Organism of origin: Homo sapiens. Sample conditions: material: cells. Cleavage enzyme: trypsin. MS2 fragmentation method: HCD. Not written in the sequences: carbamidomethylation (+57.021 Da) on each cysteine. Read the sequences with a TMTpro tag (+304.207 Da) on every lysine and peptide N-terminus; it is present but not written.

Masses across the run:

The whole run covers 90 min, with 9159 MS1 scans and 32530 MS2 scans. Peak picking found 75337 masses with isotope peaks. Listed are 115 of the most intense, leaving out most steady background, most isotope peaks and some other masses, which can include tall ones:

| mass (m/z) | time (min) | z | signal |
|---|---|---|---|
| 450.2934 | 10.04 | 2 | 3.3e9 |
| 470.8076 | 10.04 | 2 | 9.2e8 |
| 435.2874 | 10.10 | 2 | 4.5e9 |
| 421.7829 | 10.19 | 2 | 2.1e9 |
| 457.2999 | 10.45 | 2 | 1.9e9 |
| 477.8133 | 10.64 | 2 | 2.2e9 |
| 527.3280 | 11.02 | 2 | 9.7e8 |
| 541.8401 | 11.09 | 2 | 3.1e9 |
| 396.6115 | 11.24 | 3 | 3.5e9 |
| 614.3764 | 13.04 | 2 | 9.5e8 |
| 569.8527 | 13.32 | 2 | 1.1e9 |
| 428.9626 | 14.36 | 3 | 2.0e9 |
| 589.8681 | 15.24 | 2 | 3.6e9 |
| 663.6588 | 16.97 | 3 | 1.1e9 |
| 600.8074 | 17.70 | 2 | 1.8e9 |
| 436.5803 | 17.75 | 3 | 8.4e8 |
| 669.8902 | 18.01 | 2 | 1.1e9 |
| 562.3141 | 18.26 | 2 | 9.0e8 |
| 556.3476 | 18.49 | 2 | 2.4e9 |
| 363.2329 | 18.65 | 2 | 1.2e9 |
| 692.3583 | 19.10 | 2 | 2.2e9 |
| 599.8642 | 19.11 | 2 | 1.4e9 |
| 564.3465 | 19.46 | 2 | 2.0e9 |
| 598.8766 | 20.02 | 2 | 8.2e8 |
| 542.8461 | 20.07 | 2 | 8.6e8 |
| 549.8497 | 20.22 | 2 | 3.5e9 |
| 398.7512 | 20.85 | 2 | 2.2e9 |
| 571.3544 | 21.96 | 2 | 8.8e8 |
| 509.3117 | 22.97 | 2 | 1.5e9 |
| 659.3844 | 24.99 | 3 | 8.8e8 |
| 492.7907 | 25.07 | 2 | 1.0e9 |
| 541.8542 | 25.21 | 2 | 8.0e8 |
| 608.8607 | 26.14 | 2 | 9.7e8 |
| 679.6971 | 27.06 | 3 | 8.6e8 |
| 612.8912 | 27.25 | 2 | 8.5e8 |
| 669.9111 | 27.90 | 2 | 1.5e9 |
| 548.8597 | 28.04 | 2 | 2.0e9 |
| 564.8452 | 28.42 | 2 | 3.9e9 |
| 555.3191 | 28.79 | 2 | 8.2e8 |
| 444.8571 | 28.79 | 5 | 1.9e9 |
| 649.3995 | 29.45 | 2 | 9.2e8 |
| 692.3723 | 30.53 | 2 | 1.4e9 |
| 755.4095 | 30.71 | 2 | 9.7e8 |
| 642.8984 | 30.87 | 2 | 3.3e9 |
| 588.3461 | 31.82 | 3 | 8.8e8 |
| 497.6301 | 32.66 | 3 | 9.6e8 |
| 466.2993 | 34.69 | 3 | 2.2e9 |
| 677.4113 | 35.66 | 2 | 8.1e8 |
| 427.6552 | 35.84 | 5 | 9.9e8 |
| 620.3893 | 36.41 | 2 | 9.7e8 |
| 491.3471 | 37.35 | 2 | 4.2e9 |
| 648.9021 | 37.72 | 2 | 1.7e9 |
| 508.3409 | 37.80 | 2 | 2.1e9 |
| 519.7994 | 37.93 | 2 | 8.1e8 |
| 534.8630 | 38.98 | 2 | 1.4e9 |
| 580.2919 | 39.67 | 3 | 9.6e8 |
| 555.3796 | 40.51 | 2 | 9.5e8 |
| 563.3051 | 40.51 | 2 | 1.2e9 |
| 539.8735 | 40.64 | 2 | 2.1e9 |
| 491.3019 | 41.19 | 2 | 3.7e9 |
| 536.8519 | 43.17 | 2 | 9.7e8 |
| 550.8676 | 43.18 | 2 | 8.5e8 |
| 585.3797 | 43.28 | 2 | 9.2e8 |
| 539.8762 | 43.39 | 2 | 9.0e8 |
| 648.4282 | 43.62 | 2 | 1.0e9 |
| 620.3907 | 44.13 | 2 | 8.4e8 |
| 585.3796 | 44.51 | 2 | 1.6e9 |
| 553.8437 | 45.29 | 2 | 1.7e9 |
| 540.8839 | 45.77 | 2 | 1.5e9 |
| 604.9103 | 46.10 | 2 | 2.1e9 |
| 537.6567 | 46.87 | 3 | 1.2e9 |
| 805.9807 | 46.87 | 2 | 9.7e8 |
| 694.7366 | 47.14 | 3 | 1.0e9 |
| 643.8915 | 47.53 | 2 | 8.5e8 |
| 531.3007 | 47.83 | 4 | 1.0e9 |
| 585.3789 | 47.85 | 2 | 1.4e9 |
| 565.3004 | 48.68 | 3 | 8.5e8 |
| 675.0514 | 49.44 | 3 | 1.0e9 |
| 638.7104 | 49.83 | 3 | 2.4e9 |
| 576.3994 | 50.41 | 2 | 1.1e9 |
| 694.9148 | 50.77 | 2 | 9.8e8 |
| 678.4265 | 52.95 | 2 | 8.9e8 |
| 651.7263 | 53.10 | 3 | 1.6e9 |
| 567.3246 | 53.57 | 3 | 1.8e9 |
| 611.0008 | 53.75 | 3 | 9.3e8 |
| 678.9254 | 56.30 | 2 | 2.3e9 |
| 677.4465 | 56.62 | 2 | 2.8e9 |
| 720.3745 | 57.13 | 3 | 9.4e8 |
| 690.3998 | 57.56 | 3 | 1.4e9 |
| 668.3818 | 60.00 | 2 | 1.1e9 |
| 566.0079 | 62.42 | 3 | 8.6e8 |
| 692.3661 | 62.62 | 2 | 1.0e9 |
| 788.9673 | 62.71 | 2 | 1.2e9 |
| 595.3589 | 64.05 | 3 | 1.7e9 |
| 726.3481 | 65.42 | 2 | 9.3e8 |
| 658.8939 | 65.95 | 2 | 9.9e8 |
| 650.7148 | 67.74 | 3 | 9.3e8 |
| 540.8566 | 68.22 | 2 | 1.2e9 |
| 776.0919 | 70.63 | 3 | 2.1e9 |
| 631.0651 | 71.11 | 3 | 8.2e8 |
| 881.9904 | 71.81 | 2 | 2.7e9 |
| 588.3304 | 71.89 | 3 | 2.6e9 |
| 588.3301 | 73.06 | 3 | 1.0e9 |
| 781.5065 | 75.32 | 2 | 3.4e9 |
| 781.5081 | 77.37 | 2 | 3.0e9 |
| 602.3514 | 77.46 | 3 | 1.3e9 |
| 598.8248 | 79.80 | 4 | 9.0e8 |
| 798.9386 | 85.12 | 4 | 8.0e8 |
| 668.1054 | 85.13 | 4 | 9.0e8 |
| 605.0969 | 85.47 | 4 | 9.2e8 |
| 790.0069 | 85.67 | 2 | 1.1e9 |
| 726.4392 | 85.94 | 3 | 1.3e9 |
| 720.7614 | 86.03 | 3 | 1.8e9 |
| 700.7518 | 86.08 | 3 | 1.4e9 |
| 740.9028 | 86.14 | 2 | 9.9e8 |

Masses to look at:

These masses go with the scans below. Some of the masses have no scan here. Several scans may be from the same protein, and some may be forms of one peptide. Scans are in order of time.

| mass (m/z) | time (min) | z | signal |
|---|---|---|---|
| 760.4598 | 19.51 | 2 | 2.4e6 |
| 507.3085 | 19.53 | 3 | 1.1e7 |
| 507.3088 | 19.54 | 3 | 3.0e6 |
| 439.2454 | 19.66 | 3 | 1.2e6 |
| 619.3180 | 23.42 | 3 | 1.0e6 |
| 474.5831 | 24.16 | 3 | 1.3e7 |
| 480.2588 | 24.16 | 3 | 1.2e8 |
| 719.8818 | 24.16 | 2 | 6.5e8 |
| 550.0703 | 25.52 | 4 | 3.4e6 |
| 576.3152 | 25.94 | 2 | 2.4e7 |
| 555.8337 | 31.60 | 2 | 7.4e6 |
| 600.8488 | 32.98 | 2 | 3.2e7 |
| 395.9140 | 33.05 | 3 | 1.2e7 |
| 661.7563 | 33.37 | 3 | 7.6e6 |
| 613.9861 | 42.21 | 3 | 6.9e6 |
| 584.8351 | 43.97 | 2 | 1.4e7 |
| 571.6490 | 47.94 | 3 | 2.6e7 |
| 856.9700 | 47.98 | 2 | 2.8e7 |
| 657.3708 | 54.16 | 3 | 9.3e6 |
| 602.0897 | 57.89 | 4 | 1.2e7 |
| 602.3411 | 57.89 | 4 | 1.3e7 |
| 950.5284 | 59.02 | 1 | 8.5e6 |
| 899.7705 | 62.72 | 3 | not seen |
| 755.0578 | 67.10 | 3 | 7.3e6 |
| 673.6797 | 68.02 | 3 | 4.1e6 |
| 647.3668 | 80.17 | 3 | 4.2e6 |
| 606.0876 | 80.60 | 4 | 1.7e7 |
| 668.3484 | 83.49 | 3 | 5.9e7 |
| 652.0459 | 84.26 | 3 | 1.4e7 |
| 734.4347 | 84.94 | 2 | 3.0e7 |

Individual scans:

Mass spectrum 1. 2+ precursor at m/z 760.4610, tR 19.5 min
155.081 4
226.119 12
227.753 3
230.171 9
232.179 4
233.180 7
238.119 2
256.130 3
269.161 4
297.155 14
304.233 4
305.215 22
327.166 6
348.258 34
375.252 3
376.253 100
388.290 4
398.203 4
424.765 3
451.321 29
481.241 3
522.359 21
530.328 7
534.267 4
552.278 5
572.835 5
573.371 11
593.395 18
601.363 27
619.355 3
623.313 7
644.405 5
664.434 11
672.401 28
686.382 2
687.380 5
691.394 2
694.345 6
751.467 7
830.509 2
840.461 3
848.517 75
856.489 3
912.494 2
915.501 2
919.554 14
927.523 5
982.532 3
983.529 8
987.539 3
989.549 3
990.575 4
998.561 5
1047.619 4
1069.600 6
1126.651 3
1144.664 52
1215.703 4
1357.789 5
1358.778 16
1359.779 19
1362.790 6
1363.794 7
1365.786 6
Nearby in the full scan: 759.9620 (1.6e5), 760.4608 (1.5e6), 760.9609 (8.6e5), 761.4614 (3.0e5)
Putative IDs:
1) APGAAPSAAAK [99%]
Peak annotations: 155.081 (internal PG) | 226.119 (internal PGA) | 238.119 (internal APS-H2O) | 256.130 (internal APS) | 297.155 (internal PGAA) | 305.215 (whole tag) | 327.166 (internal AAPS) | 348.258 (a1) | 376.253 (b1) | 398.203 (internal PSAAA) | 424.765 (y6(2+)) | 451.321 (y1) | 481.241 (internal PGAAPS) | 522.359 (y2) | 530.328 (b3) | 572.835 (y10(2+)) | 573.371 (a4) | 593.395 (y3) | 601.363 (b4) | 644.405 (a5) | 664.434 (y4) | 672.401 (b5) | 751.467 (y5) | 830.509 (y6-H2O) | 848.517 (y6) | 856.489 (b7) | 919.554 (y7) | 927.523 (b8) | 998.561 (b9) | 1047.619 (y9) | 1069.600 (b10) | 1126.651 (y10-H2O) | 1144.664 (y10)

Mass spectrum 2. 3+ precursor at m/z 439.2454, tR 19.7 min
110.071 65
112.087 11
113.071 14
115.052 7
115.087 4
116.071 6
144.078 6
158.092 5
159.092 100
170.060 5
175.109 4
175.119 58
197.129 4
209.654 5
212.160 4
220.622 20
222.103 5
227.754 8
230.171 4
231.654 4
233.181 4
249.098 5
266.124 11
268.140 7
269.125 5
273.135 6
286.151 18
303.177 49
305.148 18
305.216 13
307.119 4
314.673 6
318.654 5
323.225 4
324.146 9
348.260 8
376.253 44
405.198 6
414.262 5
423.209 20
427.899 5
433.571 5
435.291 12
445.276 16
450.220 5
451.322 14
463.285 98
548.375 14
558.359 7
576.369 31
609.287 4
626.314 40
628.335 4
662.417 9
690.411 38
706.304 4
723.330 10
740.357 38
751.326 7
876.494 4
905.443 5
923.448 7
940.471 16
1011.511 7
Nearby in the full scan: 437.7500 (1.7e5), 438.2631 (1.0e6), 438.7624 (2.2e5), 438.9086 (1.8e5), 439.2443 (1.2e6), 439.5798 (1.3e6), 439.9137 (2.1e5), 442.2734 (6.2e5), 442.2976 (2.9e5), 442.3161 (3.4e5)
Putative IDs:
1) ASLNWHQR [99%]
Peak annotations: 110.071 (immonium H) | 112.087 (immonium R-NH3) | 158.092 (y1-NH3) | 159.092 (immonium W) | 175.119 (y1) | 220.622 (y3(2+)) | 266.124 (internal HQ) | 286.151 (y2-NH3) | 303.177 (y2) | 305.148 (y4-NH3(2+)) | 305.216 (whole tag) | 324.146 (internal WH) | 348.260 (a1) | 376.253 (b1) | 423.209 (y3-NH3) | 433.571 (p-NH3(3+)) | 435.291 (a2) | 445.276 (b2-H2O) | 463.285 (b2) | 548.375 (a3) | 558.359 (b3-H2O) | 576.369 (b3) | 609.287 (y4-NH3) | 626.314 (y4) | 662.417 (a4) | 690.411 (b4) | 723.330 (y5-NH3) | 740.357 (y5) | 876.494 (b5) | 923.448 (y7-NH3) | 940.471 (y7)

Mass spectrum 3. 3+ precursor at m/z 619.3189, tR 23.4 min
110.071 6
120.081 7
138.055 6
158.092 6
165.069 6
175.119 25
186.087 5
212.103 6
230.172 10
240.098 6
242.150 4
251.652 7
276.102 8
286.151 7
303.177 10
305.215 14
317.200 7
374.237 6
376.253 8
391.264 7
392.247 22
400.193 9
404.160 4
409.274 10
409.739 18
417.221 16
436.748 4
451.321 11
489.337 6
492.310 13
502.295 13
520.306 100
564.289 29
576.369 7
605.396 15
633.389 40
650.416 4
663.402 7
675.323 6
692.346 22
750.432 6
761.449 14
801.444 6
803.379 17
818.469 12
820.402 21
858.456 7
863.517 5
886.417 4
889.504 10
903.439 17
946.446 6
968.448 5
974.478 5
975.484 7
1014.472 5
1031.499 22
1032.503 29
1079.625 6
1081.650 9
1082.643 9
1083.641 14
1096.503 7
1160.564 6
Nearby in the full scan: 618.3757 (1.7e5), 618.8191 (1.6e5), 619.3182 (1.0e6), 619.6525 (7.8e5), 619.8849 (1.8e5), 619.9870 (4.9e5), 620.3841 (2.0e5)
Putative IDs:
1) SQLQGAM(+15.99)QQFNQR [99%]
Peak annotations: 120.081 (immonium F) | 158.092 (y1-NH3) | 175.119 (y1) | 186.087 (internal QG) | 242.150 (internal QL) | 276.102 (internal M(+15.99)Q) | 286.151 (y2-NH3) | 303.177 (y2) | 305.215 (whole tag) | 392.247 (b1) | 400.193 (y3-NH3) | 404.160 (internal M(+15.99)QQ) | 417.221 (y3) | 492.310 (a2) | 502.295 (b2-H2O) | 520.306 (b2) | 564.289 (y4) | 605.396 (a3) | 633.389 (b3) | 675.323 (y5-NH3) | 692.346 (y5) | 761.449 (b4) | 801.444 (b5-NH3) | 803.379 (y6-NH3) | 818.469 (b5) | 820.402 (y6) | 889.504 (b6) | 903.439 (y7-CH4SO) | 974.478 (y8-CH4SO) | 1031.499 (y9-CH4SO)

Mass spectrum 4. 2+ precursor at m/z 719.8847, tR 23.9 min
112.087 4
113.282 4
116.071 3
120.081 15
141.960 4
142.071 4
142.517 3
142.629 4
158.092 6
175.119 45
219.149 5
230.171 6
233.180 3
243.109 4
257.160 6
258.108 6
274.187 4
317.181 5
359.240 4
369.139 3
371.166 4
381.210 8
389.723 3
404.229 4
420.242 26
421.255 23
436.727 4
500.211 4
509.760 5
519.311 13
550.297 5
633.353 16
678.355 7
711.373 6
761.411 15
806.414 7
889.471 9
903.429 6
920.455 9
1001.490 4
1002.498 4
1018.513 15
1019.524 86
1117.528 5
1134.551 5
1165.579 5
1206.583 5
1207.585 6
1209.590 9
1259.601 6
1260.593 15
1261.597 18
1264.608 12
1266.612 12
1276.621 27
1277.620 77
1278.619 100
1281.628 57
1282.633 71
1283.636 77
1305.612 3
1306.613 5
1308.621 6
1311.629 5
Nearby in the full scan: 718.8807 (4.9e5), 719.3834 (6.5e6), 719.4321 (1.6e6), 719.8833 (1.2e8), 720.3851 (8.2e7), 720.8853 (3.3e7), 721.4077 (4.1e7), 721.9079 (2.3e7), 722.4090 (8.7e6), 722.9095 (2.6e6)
Putative IDs:
1) DVNQQEFVR [99%]
Peak annotations: 112.087 (immonium R-NH3) | 120.081 (immonium F) | 158.092 (y1-NH3) | 175.119 (y1) | 257.160 (y2-NH3) | 274.187 (y2) | 371.166 (internal NQQ) | 404.229 (y3-NH3) | 420.242 (b1) | 421.255 (y3) | 500.211 (internal NQQE) | 519.311 (b2) | 550.297 (y4) | 633.353 (b3) | 678.355 (y5) | 711.373 (p-NH3(2+)) | 761.411 (b4) | 806.414 (y6) | 889.471 (b5) | 903.429 (y7-NH3) | 920.455 (y7) | 1001.490 (b6-NH3) | 1002.498 (y8-NH3) | 1018.513 (b6) | 1019.524 (y8) | 1165.579 (b7)

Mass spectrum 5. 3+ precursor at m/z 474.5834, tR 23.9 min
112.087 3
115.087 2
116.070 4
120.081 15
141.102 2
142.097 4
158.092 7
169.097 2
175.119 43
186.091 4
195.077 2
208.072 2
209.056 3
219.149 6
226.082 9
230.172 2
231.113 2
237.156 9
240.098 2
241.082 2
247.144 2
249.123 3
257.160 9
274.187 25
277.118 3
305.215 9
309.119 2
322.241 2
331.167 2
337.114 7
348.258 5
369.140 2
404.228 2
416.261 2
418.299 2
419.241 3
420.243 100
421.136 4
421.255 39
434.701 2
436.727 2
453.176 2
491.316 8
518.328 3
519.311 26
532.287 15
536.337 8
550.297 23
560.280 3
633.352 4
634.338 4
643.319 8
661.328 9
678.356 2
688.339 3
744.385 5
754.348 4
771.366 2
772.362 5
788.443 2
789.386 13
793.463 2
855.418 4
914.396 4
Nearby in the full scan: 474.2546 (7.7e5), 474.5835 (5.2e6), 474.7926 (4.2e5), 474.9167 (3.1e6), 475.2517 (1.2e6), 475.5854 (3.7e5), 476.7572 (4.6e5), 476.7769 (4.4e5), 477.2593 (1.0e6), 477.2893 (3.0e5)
Compared with scan 4, the neutral mass is about 17.03 Da lighter. Recurring here: scan 4's b1, b2, b3, y1, y2, y3, y4 and y5. Shifted by that mass: scan 4's b4 to 744.385, y6 to 789.386.
Putative IDs:
1) DVNQ(-17.03)QEFVR [60%]
2) DVNQQ(-17.03)EFVR [15%]
Same sequence; the site is what is uncertain.
Peak annotations, taking the likeliest candidate: 112.087 (immonium R-NH3) | 120.081 (immonium F) | 158.092 (y1-NH3) | 175.119 (y1) | 219.149 (internal FV-CO) | 226.082 (internal NQ(-17.03)) | 240.098 (internal Q(-17.03)Q) | 247.144 (internal FV) | 249.123 (internal EF-CO) | 257.160 (y2-NH3) | 274.187 (y2) | 277.118 (internal EF) | 305.215 (whole tag) | 331.167 (y5-NH3(2+)) | 369.140 (internal Q(-17.03)QE) | 404.228 (y3-NH3) | 420.243 (b1) | 421.255 (y3) | 491.316 (a2) | 519.311 (b2) | 532.287 (y4-H2O) | 550.297 (y4) | 633.352 (b3) | 661.328 (y5-NH3) | 678.356 (y5) | 744.385 (b4) | 772.362 (y6-NH3) | 789.386 (y6) | 855.418 (b5-NH3)

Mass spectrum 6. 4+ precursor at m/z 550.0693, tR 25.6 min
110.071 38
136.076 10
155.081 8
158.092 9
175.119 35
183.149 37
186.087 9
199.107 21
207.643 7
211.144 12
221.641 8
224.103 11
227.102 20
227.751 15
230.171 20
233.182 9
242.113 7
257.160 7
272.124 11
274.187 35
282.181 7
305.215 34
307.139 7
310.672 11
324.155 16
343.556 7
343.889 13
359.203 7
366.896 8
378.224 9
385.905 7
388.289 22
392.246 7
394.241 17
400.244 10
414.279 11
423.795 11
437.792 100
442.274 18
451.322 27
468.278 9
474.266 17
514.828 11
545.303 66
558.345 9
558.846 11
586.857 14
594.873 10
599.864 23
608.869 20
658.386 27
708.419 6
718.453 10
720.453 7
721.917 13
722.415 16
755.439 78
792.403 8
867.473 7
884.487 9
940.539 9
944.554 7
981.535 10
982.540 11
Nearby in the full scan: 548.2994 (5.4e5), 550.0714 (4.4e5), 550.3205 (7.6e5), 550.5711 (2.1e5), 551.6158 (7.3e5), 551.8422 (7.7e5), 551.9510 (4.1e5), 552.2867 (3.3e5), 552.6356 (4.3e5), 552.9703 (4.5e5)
Putative IDs:
1) HKPGSTPEPIAAEVR [99%]
Peak annotations: 110.071 (immonium H) | 155.081 (internal PG) | 158.092 (y1-NH3) | 175.119 (y1) | 183.149 (internal PI-CO) | 199.107 (internal TP) | 211.144 (internal PI) | 221.641 (b1(2+)) | 224.103 (internal PGS-H2O) | 227.102 (internal PE) | 242.113 (internal PGS) | 257.160 (y2-NH3) | 272.124 (internal AAE) | 274.187 (y2) | 282.181 (internal PIA) | 305.215 (whole tag) | 324.155 (internal PEP) | 343.556 (b4(3+)) | 378.224 (y7(2+)) | 414.279 (a1) | 437.792 (b2(2+)) | 442.274 (b1) | 474.266 (y4) | 514.828 (b4(2+)) | 545.303 (y5) | 558.345 (b5(2+)) | 558.846 (b5(2+) iso1) | 599.864 (b6-H2O(2+)) | 608.869 (b6(2+)) | 658.386 (y6) | 721.917 (b8(2+)) | 722.415 (b8(2+) iso1) | 755.439 (y7) | 884.487 (y8) | 981.535 (y9) | 982.540 (y9 iso1)

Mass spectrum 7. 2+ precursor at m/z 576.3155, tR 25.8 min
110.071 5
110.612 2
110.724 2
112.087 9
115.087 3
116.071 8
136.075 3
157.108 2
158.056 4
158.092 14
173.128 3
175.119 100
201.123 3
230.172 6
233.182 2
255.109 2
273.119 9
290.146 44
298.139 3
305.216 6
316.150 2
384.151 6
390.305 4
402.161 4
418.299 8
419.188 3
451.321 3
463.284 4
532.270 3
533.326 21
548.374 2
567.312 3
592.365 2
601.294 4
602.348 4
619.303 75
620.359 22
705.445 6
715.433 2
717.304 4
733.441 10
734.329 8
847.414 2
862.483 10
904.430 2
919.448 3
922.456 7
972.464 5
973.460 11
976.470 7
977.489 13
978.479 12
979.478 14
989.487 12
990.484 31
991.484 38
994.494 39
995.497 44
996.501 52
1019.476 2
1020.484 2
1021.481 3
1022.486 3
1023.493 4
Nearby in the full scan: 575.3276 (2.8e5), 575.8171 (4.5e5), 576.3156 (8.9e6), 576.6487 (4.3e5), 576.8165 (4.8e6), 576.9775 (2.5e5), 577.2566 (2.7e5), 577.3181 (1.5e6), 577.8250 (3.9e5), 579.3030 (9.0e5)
Putative IDs:
1) IDSIEDR [99%]
Peak annotations: 112.087 (immonium R-NH3) | 157.108 (y1-H2O) | 158.092 (y1-NH3) | 173.128 (internal SI-CO) | 175.119 (y1) | 201.123 (internal SI) | 273.119 (y2-NH3) | 290.146 (y2) | 298.139 (internal DSI-H2O) | 305.216 (whole tag) | 316.150 (internal DSI) | 390.305 (a1) | 402.161 (y3-NH3) | 418.299 (b1) | 419.188 (y3) | 532.270 (y4) | 533.326 (b2) | 567.312 (p-H2O(2+)) | 592.365 (a3) | 601.294 (y5-H2O) | 602.348 (b3-H2O) | 619.303 (y5) | 620.359 (b3) | 705.445 (a4) | 715.433 (b4-H2O) | 717.304 (y6-NH3) | 733.441 (b4) | 734.329 (y6) | 862.483 (b5)

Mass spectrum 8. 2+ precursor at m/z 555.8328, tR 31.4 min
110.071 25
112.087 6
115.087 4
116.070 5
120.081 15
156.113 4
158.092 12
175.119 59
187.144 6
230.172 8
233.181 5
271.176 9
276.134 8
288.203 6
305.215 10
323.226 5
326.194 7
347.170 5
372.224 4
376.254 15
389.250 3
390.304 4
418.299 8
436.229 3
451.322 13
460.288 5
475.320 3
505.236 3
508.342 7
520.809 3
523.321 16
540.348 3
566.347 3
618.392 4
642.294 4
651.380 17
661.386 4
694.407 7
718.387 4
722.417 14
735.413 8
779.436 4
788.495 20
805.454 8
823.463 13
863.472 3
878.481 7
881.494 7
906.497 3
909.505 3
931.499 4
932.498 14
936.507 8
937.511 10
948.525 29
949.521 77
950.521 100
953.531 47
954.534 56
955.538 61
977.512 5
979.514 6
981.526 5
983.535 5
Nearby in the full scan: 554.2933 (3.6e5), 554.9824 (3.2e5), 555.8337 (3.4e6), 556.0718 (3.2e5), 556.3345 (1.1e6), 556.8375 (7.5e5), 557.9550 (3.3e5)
Putative IDs:
1) AFQATLR [99%]
Peak annotations: 112.087 (immonium R-NH3) | 120.081 (immonium F) | 158.092 (y1-NH3) | 175.119 (y1) | 271.176 (y2-NH3) | 288.203 (y2) | 305.215 (whole tag) | 347.170 (internal FQA) | 372.224 (y3-NH3) | 376.254 (b1) | 389.250 (y3) | 460.288 (y4) | 523.321 (b2) | 651.380 (b3) | 718.387 (y6-NH3) | 722.417 (b4) | 735.413 (y6) | 805.454 (b5-H2O) | 823.463 (b5)

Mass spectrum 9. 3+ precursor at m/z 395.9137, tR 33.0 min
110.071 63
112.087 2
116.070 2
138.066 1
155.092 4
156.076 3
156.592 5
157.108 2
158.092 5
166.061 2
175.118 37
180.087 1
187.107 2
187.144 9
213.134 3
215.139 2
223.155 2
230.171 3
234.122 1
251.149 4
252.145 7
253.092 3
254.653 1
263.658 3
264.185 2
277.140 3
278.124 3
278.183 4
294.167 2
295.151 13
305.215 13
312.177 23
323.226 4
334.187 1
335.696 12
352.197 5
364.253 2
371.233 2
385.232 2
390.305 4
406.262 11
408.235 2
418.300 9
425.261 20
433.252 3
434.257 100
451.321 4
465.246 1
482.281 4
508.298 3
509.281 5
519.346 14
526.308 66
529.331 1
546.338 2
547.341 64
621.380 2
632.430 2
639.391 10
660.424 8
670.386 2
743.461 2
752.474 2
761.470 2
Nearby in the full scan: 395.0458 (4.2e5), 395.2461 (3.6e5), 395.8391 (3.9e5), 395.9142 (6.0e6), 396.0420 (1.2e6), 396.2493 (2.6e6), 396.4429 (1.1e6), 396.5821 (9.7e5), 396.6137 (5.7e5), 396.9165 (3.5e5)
Putative IDs:
1) ELITLHR [99%]
Peak annotations: 110.071 (immonium H) | 112.087 (immonium R-NH3) | 156.592 (y2(2+)) | 157.108 (y1-H2O) | 158.092 (y1-NH3) | 175.118 (y1) | 187.144 (internal IT-CO) | 213.134 (y3(2+)) | 215.139 (internal IT) | 223.155 (internal LH-CO) | 251.149 (internal LH) | 254.653 (y4-H2O(2+)) | 263.658 (y4(2+)) | 294.167 (y2-H2O) | 295.151 (y2-NH3) | 305.215 (whole tag) | 312.177 (y2) | 334.187 (internal TLH-H2O) | 352.197 (internal TLH) | 406.262 (a1) | 408.235 (y3-NH3) | 425.261 (y3) | 434.257 (b1) | 508.298 (y4-H2O) | 509.281 (y4-NH3) | 519.346 (a2) | 526.308 (y4) | 529.331 (b2-H2O) | 547.341 (b2) | 621.380 (y5-H2O) | 632.430 (a3) | 639.391 (y5) | 660.424 (b3) | 743.461 (b4-H2O) | 752.474 (y6) | 761.470 (b4)

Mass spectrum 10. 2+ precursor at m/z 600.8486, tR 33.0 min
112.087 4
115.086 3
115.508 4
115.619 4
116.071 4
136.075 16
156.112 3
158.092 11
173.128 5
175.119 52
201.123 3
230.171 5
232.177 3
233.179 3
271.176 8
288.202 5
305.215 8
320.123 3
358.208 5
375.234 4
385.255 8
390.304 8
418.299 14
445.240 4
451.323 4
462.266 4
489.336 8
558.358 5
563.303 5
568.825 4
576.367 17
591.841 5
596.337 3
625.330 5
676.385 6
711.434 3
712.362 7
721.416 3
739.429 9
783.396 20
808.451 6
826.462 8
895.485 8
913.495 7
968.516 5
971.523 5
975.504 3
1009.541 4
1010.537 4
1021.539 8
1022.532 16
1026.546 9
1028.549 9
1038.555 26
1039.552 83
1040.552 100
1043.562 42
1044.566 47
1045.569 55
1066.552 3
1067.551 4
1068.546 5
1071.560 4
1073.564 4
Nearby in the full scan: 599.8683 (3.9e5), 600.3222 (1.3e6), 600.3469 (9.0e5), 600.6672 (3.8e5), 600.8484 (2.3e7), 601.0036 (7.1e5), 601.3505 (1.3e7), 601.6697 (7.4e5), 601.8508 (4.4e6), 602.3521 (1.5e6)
Putative IDs:
1) IASYSSLR [99%]
Peak annotations: 112.087 (immonium R-NH3) | 136.075 (immonium Y) | 158.092 (y1-NH3) | 175.119 (y1) | 271.176 (y2-NH3) | 288.202 (y2) | 305.215 (whole tag) | 358.208 (y3-NH3) | 375.234 (y3) | 390.304 (a1) | 418.299 (b1) | 445.240 (y4-NH3) | 462.266 (y4) | 489.336 (b2) | 558.358 (b3-H2O) | 576.367 (b3) | 591.841 (p-H2O(2+)) | 625.330 (y5) | 711.434 (a4) | 712.362 (y6) | 721.416 (b4-H2O) | 739.429 (b4) | 783.396 (y7) | 808.451 (b5-H2O) | 826.462 (b5) | 895.485 (b6-H2O) | 913.495 (b6)

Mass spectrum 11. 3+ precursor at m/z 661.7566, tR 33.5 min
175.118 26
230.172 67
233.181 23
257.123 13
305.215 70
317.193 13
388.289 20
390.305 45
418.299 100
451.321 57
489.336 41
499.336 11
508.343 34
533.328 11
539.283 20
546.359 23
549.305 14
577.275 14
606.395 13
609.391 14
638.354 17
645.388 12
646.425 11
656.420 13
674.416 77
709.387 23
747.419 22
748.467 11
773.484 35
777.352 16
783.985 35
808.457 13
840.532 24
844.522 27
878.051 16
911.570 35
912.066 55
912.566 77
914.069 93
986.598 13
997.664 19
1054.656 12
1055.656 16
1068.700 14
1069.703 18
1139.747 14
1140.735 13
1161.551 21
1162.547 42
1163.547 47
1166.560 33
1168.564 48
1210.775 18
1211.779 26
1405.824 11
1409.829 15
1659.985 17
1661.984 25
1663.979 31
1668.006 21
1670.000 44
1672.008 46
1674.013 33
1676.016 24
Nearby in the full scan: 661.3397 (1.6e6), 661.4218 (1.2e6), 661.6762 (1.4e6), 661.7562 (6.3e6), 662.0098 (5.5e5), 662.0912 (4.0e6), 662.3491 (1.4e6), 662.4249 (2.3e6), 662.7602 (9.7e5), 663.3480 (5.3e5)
Putative IDs:
1) IAGQVAAANKK [99%]
Peak annotations: 257.123 (internal AGQ) | 305.215 (whole tag) | 390.305 (a1) | 418.299 (b1) | 451.321 (y1) | 489.336 (b2) | 499.336 (y3(2+)) | 546.359 (b3) | 646.425 (a4) | 674.416 (b4) | 773.484 (b5) | 844.522 (b6) | 986.598 (b8) | 997.664 (y3) | 1068.700 (y4) | 1139.747 (y5) | 1210.775 (y6) | 1211.779 (y6 iso1)
Further peaks fit a co-eluting peptide: SM(+15.99)VAVM(+15.99)DSDTTGK (3+, m/z 661.34): 508.343 (y2) | 539.283 (b2) | 609.391 (y3) | 638.354 (b3) | 709.387 (b4) | 808.457 (b5)

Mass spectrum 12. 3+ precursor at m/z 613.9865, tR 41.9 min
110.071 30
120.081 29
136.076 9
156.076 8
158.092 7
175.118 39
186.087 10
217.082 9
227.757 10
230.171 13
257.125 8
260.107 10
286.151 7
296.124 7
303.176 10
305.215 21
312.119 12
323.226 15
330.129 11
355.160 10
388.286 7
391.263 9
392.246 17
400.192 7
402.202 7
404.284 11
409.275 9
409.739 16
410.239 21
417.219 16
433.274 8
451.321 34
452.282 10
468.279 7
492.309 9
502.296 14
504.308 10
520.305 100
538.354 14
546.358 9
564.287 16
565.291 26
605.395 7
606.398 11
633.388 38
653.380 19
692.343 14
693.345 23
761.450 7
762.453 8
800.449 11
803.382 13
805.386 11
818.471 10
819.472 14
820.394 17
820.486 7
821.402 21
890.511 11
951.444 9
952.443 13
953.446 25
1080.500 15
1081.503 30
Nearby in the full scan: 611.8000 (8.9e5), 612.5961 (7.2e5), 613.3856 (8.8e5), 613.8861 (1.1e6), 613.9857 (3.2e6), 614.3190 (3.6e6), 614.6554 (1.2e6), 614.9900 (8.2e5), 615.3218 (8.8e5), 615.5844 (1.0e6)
Relative to scan 3, the neutral mass is about 16.00 Da lighter. Shared peaks include scan 3's b3, b4, b5, y1, y2, y3, y4 and y5.
Putative IDs:
1) SQLQGAMQQFNQR [99%]
Peak annotations: 120.081 (immonium F) | 158.092 (y1-NH3) | 175.118 (y1) | 186.087 (internal QG) | 257.125 (internal QQ) | 260.107 (internal MQ) | 286.151 (y2-NH3) | 303.176 (y2) | 305.215 (whole tag) | 392.246 (b1) | 400.192 (y3-NH3) | 417.219 (y3) | 492.309 (a2) | 502.296 (b2-H2O) | 520.305 (b2) | 564.287 (y4) | 605.395 (a3) | 633.388 (b3) | 692.343 (y5) | 761.450 (b4) | 800.449 (b5-H2O) | 803.382 (y6-NH3) | 818.471 (b5) | 951.444 (y7)

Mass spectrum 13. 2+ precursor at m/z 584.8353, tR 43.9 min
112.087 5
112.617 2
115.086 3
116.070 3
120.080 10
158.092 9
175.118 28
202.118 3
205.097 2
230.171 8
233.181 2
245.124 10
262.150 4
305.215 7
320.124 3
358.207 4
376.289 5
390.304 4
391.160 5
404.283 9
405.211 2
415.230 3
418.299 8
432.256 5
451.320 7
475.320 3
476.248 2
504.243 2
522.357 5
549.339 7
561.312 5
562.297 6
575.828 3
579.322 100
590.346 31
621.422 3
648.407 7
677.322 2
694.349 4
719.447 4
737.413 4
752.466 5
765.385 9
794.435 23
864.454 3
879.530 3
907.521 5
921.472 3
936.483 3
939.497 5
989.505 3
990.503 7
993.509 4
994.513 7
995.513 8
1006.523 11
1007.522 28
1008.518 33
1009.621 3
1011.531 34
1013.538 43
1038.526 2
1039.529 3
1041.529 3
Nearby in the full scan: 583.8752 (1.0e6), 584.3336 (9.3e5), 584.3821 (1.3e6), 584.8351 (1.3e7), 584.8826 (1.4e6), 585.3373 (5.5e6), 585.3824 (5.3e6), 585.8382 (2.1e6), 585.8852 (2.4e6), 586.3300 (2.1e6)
Putative IDs:
1) VADFGLSR [95%]
Peak annotations: 112.087 (immonium R-NH3) | 120.080 (immonium F) | 158.092 (y1-NH3) | 175.118 (y1) | 205.097 (internal FG) | 245.124 (y2-NH3) | 262.150 (y2) | 305.215 (whole tag) | 320.124 (internal DFG) | 358.207 (y3-NH3) | 376.289 (a1) | 391.160 (internal ADFG) | 404.283 (b1) | 405.211 (internal FGLS) | 415.230 (y4-NH3) | 432.256 (y4) | 475.320 (b2) | 561.312 (y5-H2O) | 562.297 (y5-NH3) | 575.828 (p-H2O(2+)) | 579.322 (y5) | 590.346 (b3) | 677.322 (y6-NH3) | 694.349 (y6) | 737.413 (b4) | 765.385 (y7) | 794.435 (b5) | 907.521 (b6)

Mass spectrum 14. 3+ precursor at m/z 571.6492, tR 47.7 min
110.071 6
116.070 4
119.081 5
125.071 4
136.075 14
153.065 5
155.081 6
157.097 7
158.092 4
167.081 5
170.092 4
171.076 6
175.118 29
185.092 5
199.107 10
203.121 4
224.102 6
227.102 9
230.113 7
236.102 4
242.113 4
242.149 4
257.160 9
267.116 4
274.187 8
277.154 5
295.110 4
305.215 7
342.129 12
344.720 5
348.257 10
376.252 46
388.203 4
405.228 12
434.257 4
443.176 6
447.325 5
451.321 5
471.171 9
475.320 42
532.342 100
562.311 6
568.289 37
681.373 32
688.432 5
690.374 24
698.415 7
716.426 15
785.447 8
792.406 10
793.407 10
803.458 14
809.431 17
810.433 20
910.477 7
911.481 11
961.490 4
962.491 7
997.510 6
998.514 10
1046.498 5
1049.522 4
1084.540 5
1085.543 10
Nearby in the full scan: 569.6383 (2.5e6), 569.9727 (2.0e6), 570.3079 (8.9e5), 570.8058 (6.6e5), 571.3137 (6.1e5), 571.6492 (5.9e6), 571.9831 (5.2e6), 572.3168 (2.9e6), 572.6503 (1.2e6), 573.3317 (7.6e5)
Putative IDs:
1) AVGPSSTQLYMVR [99%]
Peak annotations: 136.075 (immonium Y) | 155.081 (internal GP) | 157.097 (internal VG) | 158.092 (y1-NH3) | 167.081 (internal PS-H2O) | 175.118 (y1) | 185.092 (internal PS) | 203.121 (y3(2+)) | 224.102 (internal GPS-H2O) | 230.113 (internal TQ) | 242.113 (internal GPS) | 242.149 (internal QL) | 257.160 (y2-NH3) | 267.116 (internal YM-CO) | 274.187 (y2) | 277.154 (internal LY) | 295.110 (internal YM) | 305.215 (whole tag) | 348.257 (a1) | 376.252 (b1) | 388.203 (y3-NH3) | 405.228 (y3) | 447.325 (a2) | 475.320 (b2) | 532.342 (b3) | 568.289 (y4) | 681.373 (y5) | 688.432 (a5) | 698.415 (b5-H2O) | 716.426 (b5) | 785.447 (b6-H2O) | 792.406 (y6-NH3) | 803.458 (b6) | 809.431 (y6) | 910.477 (y7) | 997.510 (y8) | 1084.540 (y9)

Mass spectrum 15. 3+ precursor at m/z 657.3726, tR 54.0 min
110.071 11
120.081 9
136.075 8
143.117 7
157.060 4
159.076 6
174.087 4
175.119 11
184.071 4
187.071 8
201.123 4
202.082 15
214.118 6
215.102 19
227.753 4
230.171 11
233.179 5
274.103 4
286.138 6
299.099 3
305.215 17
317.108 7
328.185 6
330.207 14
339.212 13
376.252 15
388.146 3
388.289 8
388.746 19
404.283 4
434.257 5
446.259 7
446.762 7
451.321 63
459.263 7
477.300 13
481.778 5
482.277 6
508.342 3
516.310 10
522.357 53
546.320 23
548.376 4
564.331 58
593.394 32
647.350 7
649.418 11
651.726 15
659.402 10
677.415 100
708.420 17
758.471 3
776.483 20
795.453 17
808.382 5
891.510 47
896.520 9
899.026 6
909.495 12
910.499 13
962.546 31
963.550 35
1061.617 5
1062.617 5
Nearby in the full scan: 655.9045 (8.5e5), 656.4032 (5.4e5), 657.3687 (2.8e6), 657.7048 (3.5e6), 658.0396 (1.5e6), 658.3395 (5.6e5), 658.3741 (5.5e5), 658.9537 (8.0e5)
Putative IDs:
1) ATSLVDAVNSDAAK [99%]
Peak annotations: 159.076 (internal DA-CO) | 174.087 (internal NS-CO) | 184.071 (internal NS-H2O) | 187.071 (internal DA) | 201.123 (internal SL) | 202.082 (internal NS) | 214.118 (internal VN) | 215.102 (internal VD) | 274.103 (internal SDA) | 286.138 (internal VDA) | 299.099 (internal NSD-H2O) | 305.215 (whole tag) | 317.108 (internal NSD) | 328.185 (internal LVD) | 376.252 (b1) | 388.146 (internal NSDA) | 451.321 (y1) | 477.300 (b2) | 522.357 (y2) | 546.320 (b3-H2O) | 564.331 (b3) | 593.394 (y3) | 647.350 (y10(2+)) | 649.418 (a4) | 659.402 (b4-H2O) | 677.415 (b4) | 708.420 (y4) | 758.471 (b5-H2O) | 776.483 (b5) | 795.453 (y5) | 891.510 (b6) | 909.495 (y6) | 910.499 (y6 iso1) | 962.546 (b7) | 963.550 (b7 iso1) | 1061.617 (b8) | 1062.617 (b8 iso1)

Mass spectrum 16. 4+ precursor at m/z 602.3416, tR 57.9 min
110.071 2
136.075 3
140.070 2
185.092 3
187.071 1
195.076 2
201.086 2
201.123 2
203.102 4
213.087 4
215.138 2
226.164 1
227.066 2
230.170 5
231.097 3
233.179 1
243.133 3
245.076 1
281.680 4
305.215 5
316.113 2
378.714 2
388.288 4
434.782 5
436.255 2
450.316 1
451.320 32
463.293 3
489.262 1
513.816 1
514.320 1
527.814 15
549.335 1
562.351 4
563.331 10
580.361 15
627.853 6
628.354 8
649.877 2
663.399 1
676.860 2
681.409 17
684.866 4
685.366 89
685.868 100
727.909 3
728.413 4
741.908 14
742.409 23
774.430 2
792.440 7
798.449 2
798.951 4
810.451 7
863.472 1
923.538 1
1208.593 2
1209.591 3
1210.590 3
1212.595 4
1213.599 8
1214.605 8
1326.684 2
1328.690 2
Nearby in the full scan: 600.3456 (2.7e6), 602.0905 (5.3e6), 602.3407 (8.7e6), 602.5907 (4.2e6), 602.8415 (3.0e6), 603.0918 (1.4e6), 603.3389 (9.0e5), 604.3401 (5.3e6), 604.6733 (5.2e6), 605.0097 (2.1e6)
Putative IDs:
1) MKGEAEDILETEK at M+1 [99%]
Peak annotations: 187.071 (internal GE) | 201.086 (internal EA) | 203.102 (internal ET-CO) | 213.087 (internal ET-H2O) | 215.138 (internal LE-CO) | 226.164 (y1(2+)) | 227.066 (internal ED-H2O) | 231.097 (internal ET) | 243.133 (internal LE) | 245.076 (internal ED) | 281.680 (y2-H2O(2+)) | 305.215 (whole tag) | 316.113 (internal AED) | 434.782 (b2(2+)) | 436.255 (b1) | 451.320 (y1) | 463.293 (b3(2+)) | 527.814 (b4(2+)) | 562.351 (y2-H2O) | 563.331 (b5(2+)) | 580.361 (y2) | 627.853 (b6(2+)) | 628.354 (b6(2+) iso1) | 663.399 (y3-H2O) | 681.409 (y3) | 685.366 (b7(2+)) | 685.868 (b7(2+) iso1) | 741.908 (b8(2+)) | 742.409 (b8(2+) iso1) | 792.440 (y4-H2O) | 798.449 (b9(2+)) | 798.951 (b9(2+) iso1) | 810.451 (y4) | 923.538 (y5)

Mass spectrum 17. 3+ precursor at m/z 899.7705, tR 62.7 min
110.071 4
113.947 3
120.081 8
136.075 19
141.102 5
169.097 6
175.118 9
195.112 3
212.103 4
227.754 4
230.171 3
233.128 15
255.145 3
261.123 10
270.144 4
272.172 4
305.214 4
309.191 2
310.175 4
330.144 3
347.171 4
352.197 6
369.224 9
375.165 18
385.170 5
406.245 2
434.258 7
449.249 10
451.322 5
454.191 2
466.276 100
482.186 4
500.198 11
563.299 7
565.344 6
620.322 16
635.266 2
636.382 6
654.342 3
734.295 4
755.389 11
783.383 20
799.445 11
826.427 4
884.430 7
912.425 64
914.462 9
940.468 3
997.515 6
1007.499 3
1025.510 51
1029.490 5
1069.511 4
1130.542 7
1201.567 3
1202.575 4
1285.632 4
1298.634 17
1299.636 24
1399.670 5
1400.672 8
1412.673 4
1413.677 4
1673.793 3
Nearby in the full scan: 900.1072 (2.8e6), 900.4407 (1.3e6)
Putative IDs:
1) EEGYELPYNPATDDYAVPPPR [99%]
Peak annotations: 136.075 (immonium Y) | 141.102 (internal PA-CO) | 169.097 (internal PA) | 175.118 (y1) | 195.112 (internal PP) | 212.103 (internal NP) | 233.128 (internal PY-CO) | 255.145 (y2-NH3) | 261.123 (internal PY) | 270.144 (internal PAT) | 272.172 (y2) | 305.214 (whole tag) | 352.197 (y3-NH3) | 369.224 (y3) | 375.165 (internal PYN) | 385.170 (internal PATD) | 434.258 (b1) | 449.249 (y4-NH3) | 466.276 (y4) | 500.198 (internal PATDD) | 563.299 (b2) | 565.344 (y5) | 620.322 (b3) | 636.382 (y6) | 755.389 (a4) | 783.383 (b4) | 799.445 (y7) | 884.430 (y16-H2O(2+)) | 912.425 (b5) | 997.515 (a6) | 1007.499 (b6-H2O) | 1025.510 (b6) | 1029.490 (y9) | 1130.542 (y10) | 1285.632 (b8) | 1298.634 (y12) | 1299.636 (y12 iso1) | 1399.670 (b9) | 1400.672 (b9 iso1) | 1412.673 (y13) | 1413.677 (y13 iso1)

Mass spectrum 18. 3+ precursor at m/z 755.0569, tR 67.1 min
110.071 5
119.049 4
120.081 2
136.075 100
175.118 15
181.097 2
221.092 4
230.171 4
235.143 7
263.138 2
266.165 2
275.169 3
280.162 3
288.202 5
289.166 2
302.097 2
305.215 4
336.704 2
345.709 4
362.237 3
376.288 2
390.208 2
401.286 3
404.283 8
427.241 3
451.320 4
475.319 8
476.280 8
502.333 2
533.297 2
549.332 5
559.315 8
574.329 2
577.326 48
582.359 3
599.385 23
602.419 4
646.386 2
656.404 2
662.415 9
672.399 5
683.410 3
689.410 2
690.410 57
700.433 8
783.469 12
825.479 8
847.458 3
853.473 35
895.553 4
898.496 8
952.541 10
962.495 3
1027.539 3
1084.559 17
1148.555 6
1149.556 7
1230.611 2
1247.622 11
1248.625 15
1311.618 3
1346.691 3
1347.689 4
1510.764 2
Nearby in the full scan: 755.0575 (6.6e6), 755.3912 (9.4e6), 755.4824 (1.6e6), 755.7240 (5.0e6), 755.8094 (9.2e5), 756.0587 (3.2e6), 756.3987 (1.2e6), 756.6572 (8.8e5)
Putative IDs:
1) GNTLYVYGEDM(+15.99)TPTLLR [99%]
Peak annotations: 136.075 (immonium Y) | 175.118 (y1) | 221.092 (internal YG) | 235.143 (internal YV-CO) | 263.138 (internal YV) | 288.202 (y2) | 302.097 (internal GED) | 305.215 (whole tag) | 362.237 (b1) | 401.286 (y3) | 476.280 (b2) | 502.333 (y4) | 549.332 (a3) | 559.315 (b3-H2O) | 577.326 (b3) | 582.359 (y5-NH3) | 599.385 (y5) | 662.415 (a4) | 672.399 (b4-H2O) | 683.410 (y6-NH3) | 690.410 (b4) | 700.433 (y6) | 783.469 (y7-CH4SO) | 825.479 (a5) | 853.473 (b5) | 898.496 (y8-CH4SO) | 952.541 (b6) | 962.495 (y8) | 1027.539 (y9-CH4SO) | 1084.559 (y10-CH4SO) | 1148.555 (y10) | 1149.556 (y10 iso1) | 1247.622 (y11-CH4SO) | 1248.625 (y11-CH4SO iso1) | 1311.618 (y11) | 1346.691 (y12-CH4SO)

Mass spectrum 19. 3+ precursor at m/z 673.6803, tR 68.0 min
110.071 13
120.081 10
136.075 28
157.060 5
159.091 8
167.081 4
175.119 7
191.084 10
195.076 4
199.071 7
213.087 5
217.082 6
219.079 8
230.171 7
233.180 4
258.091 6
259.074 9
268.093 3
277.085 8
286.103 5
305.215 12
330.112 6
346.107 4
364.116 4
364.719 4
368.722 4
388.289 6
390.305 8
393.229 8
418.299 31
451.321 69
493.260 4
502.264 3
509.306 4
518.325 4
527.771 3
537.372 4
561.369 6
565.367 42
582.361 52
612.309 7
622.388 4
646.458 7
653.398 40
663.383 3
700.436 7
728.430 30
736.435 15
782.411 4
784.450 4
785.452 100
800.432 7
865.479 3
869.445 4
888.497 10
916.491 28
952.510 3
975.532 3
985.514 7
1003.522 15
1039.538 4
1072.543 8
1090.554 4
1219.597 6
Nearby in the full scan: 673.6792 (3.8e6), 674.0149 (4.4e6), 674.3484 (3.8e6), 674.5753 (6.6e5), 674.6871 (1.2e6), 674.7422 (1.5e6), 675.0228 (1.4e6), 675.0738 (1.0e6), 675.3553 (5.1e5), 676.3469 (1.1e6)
Putative IDs:
1) LFYGMSSEM(+15.99)AMK [99%]
Peak annotations: 120.081 (immonium F) | 136.075 (immonium Y) | 191.084 (internal MS-CO) | 199.071 (internal SE-H2O) | 217.082 (internal SE) | 219.079 (internal MS) | 259.074 (internal EM(+15.99)-H2O) | 277.085 (internal EM(+15.99)) | 305.215 (whole tag) | 346.107 (internal SEM(+15.99)-H2O) | 364.116 (internal SEM(+15.99)) | 390.305 (a1) | 418.299 (b1) | 451.321 (y1) | 537.372 (a2) | 565.367 (b2) | 582.361 (y2) | 653.398 (y3) | 700.436 (a3) | 728.430 (b3) | 785.452 (b4) | 800.432 (y4) | 865.479 (y5-CH4SO) | 888.497 (a5) | 916.491 (b5) | 952.510 (y6-CH4SO) | 975.532 (a6) | 985.514 (b6-H2O) | 1003.522 (b6) | 1072.543 (b7-H2O) | 1090.554 (b7) | 1219.597 (b8)
Further peaks fit a co-eluting peptide: GFLNSSELSGLPAGPDR (3+, m/z 674.36): 175.119 (y1) | 509.306 (b2) | 612.309 (y6) | 622.388 (b3) | 736.435 (b4) | 782.411 (y8) | 869.445 (y9) | 1039.538 (b7)

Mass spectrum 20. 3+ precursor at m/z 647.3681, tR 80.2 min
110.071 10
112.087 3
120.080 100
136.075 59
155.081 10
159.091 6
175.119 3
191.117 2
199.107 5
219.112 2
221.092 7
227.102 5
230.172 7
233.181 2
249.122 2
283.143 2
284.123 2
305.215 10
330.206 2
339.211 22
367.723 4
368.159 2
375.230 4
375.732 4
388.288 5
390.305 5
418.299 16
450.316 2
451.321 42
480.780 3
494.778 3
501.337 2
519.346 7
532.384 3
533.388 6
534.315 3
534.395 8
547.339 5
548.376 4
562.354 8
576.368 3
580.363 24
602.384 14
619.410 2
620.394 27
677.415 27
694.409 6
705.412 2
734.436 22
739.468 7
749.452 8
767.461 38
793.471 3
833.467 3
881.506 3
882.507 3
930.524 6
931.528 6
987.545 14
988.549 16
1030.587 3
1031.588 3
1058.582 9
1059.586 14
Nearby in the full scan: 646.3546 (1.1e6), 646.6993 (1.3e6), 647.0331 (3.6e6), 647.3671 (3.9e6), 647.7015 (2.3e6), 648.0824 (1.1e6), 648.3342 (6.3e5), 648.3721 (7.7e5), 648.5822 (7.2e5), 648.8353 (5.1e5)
Putative IDs:
1) LTTFYGAFGPEK at M+1 [99%]
Peak annotations: 120.080 (immonium F) | 136.075 (immonium Y) | 155.081 (internal GP) | 191.117 (internal AF-CO) | 199.107 (internal PE-CO) | 219.112 (internal AF) | 221.092 (internal YG) | 227.102 (internal PE) | 249.122 (internal TF) | 284.123 (internal GPE) | 305.215 (whole tag) | 330.206 (y3-H2O(2+)) | 339.211 (y3(2+)) | 367.723 (y4(2+)) | 368.159 (internal FYG) | 390.305 (a1) | 418.299 (b1) | 451.321 (y1) | 501.337 (b2-H2O) | 519.346 (b2) | 562.354 (y2-H2O) | 580.363 (y2) | 602.384 (b3-H2O) | 620.394 (b3) | 677.415 (y3) | 734.436 (y4) | 739.468 (a4) | 749.452 (b4-H2O) | 767.461 (b4) | 881.506 (y5) | 882.507 (y5 iso1) | 930.524 (b5) | 931.528 (b5 iso1) | 987.545 (b6) | 988.549 (b6 iso1) | 1030.587 (a7) | 1031.588 (a7 iso1) | 1058.582 (b7) | 1059.586 (b7 iso1)

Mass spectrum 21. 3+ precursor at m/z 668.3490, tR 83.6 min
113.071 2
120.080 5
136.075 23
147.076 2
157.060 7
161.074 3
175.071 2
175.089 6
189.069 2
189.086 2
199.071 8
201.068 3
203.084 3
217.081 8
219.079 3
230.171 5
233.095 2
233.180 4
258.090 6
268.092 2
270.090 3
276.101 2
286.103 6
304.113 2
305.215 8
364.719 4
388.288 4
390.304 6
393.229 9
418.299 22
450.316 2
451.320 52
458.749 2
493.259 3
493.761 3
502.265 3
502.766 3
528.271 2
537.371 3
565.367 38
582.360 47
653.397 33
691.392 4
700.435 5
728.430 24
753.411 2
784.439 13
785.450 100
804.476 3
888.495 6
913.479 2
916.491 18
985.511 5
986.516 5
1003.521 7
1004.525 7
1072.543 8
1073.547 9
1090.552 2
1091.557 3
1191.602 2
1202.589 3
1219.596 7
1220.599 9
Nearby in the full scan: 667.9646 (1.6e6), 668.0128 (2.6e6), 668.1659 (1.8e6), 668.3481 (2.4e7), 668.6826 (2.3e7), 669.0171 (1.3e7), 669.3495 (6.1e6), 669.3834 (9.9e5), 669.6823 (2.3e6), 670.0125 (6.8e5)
Compared with scan 19, the neutral mass is about 15.99 Da lighter. Shared peaks include scan 19's b4, b5, b6, b7, b8, y1, y2 and y3. Moved by the same mass: scan 19's y4 to 784.439.
Putative IDs:
1) LFYGMSSEMAMK [99%]
Peak annotations: 120.080 (immonium F) | 136.075 (immonium Y) | 147.076 (internal SS-CO) | 157.060 (internal SS-H2O) | 161.074 (internal GM-CO) | 175.071 (internal SS) | 175.089 (internal MA-CO) | 189.069 (internal GM) | 189.086 (internal SE-CO) | 199.071 (internal SE-H2O) | 201.068 (internal MS-H2O) | 203.084 (internal MA) | 217.081 (internal SE) | 219.079 (internal MS) | 258.090 (internal GMS-H2O) | 276.101 (internal GMS) | 286.103 (internal SSE-H2O) | 304.113 (internal SSE) | 305.215 (whole tag) | 390.304 (a1) | 418.299 (b1) | 451.320 (y1) | 537.371 (a2) | 565.367 (b2) | 582.360 (y2) | 653.397 (y3) | 700.435 (a3) | 728.430 (b3) | 784.439 (y4) | 785.450 (b4) | 888.495 (a5) | 913.479 (y5) | 916.491 (b5) | 985.511 (b6-H2O) | 986.516 (b6-H2O iso1) | 1003.521 (b6) | 1004.525 (b6 iso1) | 1072.543 (b7-H2O) | 1073.547 (b7-H2O iso1) | 1090.552 (b7) | 1091.557 (b7 iso1) | 1191.602 (a8) | 1219.596 (b8) | 1220.599 (b8 iso1)

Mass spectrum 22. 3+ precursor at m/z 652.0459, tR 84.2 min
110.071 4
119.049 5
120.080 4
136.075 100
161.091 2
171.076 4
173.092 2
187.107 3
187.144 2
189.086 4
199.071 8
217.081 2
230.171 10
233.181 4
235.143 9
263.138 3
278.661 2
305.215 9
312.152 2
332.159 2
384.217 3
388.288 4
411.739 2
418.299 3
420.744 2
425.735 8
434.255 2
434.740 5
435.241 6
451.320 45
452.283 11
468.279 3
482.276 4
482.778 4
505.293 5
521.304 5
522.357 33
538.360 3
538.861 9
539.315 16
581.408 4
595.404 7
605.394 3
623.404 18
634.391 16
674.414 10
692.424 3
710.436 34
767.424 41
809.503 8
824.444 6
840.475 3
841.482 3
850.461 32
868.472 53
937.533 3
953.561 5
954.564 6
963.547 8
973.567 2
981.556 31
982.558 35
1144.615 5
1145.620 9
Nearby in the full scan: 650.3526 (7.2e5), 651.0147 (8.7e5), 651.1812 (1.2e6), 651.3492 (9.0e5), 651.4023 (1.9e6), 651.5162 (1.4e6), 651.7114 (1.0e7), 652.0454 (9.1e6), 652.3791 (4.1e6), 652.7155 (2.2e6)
Putative IDs:
1) FSLDTLYVSTAK at M+1 [99%]
Peak annotations: 120.080 (immonium F) | 136.075 (immonium Y) | 161.091 (internal ST-CO) | 171.076 (internal ST-H2O) | 173.092 (internal TA) | 187.107 (internal VS) | 189.086 (internal ST) | 199.071 (internal DT-H2O) | 217.081 (internal DT) | 235.143 (internal YV-CO) | 263.138 (internal YV) | 305.215 (whole tag) | 451.320 (y1) | 452.283 (b1) | 521.304 (b2-H2O) | 522.357 (y2) | 539.315 (b2) | 605.394 (y3-H2O) | 623.404 (y3) | 634.391 (b3-H2O) | 692.424 (y4-H2O) | 710.436 (y4) | 767.424 (b4) | 809.503 (y5) | 840.475 (a5) | 841.482 (a5 iso1) | 850.461 (b5-H2O) | 868.472 (b5) | 953.561 (a6) | 954.564 (y6-H2O) | 963.547 (b6-H2O) | 981.556 (b6) | 982.558 (b6 iso1) | 1144.615 (b7) | 1145.620 (b7 iso1)

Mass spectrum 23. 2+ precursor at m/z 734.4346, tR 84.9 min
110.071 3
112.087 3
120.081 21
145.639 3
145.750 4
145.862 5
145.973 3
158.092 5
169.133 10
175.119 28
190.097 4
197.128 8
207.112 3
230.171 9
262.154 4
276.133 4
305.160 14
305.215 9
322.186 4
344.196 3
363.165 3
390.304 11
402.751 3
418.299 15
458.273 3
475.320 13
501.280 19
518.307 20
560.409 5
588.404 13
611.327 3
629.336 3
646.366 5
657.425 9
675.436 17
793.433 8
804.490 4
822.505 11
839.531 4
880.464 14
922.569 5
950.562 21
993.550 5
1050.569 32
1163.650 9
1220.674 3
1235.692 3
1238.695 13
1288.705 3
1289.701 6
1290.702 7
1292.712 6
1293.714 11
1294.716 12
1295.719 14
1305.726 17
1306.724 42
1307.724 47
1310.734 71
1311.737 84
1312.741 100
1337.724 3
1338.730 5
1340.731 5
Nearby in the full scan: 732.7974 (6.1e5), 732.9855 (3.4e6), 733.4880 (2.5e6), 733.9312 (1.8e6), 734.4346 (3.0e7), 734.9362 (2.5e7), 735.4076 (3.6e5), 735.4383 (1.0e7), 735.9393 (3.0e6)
Putative IDs:
1) LGISFQPVFR [99%]
Peak annotations: 112.087 (immonium R-NH3) | 120.081 (immonium F) | 158.092 (y1-NH3) | 175.119 (y1) | 305.160 (y2-NH3) | 305.215 (whole tag) | 322.186 (y2) | 344.196 (internal PVF) | 363.165 (internal SFQ) | 390.304 (a1) | 418.299 (b1) | 475.320 (b2) | 501.280 (y4-NH3) | 518.307 (y4) | 560.409 (a3) | 588.404 (b3) | 629.336 (y5-NH3) | 646.366 (y5) | 657.425 (b4-H2O) | 675.436 (b4) | 793.433 (y6) | 804.490 (b5-H2O) | 822.505 (b5) | 880.464 (y7) | 922.569 (a6) | 950.562 (b6) | 993.550 (y8) | 1050.569 (y9)

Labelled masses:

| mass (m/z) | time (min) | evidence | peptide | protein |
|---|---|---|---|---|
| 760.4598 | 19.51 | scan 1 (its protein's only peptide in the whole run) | APGAAPSAAAK | KLF16 (rests on one peptide) |
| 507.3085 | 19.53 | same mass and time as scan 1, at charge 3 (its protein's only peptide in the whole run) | APGAAPSAAAK | KLF16 (rests on one peptide) |
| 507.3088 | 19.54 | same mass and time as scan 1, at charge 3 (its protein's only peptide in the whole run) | APGAAPSAAAK | KLF16 (rests on one peptide) |
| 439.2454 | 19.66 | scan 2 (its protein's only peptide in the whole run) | ASLNWHQR | ZNF692 (rests on one peptide) |
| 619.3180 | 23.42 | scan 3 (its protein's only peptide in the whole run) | SQLQGAM(+15.99)QQFNQR | ITCH (rests on one peptide) |
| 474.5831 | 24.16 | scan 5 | DVNQ(-17.03)QEFVR (uncertain) | RPS19, if the peptide is right |
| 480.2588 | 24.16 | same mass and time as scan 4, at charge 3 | DVNQQEFVR | RPS19 |
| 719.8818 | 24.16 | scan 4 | DVNQQEFVR | RPS19 |
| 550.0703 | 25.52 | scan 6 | HKPGSTPEPIAAEVR | KNTC1 |
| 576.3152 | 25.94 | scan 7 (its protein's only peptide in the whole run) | IDSIEDR | FADD (rests on one peptide) |
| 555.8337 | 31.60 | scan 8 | AFQATLR | BRAT1 |
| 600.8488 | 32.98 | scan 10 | IASYSSLR | BRAT1 |
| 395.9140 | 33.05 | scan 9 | ELITLHR | KNTC1 |
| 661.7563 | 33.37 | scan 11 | IAGQVAAANKK | RPS19 |
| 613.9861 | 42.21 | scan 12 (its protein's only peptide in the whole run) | SQLQGAMQQFNQR | ITCH (rests on one peptide) |
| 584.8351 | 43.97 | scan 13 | VADFGLSR | ABL1 (or a close relative) |
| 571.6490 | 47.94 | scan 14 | AVGPSSTQLYMVR | CYFIP1 |
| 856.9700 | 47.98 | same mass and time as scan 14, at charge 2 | AVGPSSTQLYMVR | CYFIP1 |
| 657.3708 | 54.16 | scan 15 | ATSLVDAVNSDAAK | ABL1 (or a close relative) |
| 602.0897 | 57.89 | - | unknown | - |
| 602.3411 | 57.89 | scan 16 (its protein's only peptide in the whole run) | MKGEAEDILETEK at M+1 | PLGRKT (rests on one peptide) |
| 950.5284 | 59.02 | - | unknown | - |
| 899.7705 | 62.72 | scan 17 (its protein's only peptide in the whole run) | EEGYELPYNPATDDYAVPPPR | DOK1 (rests on one peptide) |
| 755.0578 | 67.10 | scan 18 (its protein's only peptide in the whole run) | GNTLYVYGEDM(+15.99)TPTLLR | NELFE (rests on one peptide) |
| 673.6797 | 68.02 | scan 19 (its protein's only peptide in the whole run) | LFYGMSSEM(+15.99)AMK | GMPR2 (rests on one peptide) |
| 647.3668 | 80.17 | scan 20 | LTTFYGAFGPEK at M+1 | KNTC1 |
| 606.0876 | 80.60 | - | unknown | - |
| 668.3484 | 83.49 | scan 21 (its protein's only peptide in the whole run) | LFYGMSSEMAMK | GMPR2 (rests on one peptide) |
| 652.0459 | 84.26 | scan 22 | FSLDTLYVSTAK at M+1 | KNTC1 |
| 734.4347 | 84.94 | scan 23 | LGISFQPVFR | KNTC1 |

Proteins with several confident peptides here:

- Scans 4 and 11: 2 peptides of Small ribosomal subunit protein eS19 (RPS19, P39019). These scans cover residues 8-16 and 134-144 of its 145 residues. Scan 5 may belong here too.
- Scans 6, 9, 20, 22 and 23: 5 peptides of Kinetochore-associated protein 1 (KNTC1, P50748). These scans cover residues 522-533, 694-700, 1030-1044, 1414-1423 and 1629-1640 of its 2209 residues.
- Scans 8 and 10: 2 peptides of Integrator complex assembly factor BRAT1 (BRAT1, Q6PJG6). These scans cover residues 470-476 and 730-737 of its 821 residues.
- Scans 13 and 15: 2 peptides of Isoform IB of Tyrosine-protein kinase ABL1 (ABL1, P00519-2). These scans cover residues 398-405 and 953-966 of its 1149 residues. Each could also come from a close relative.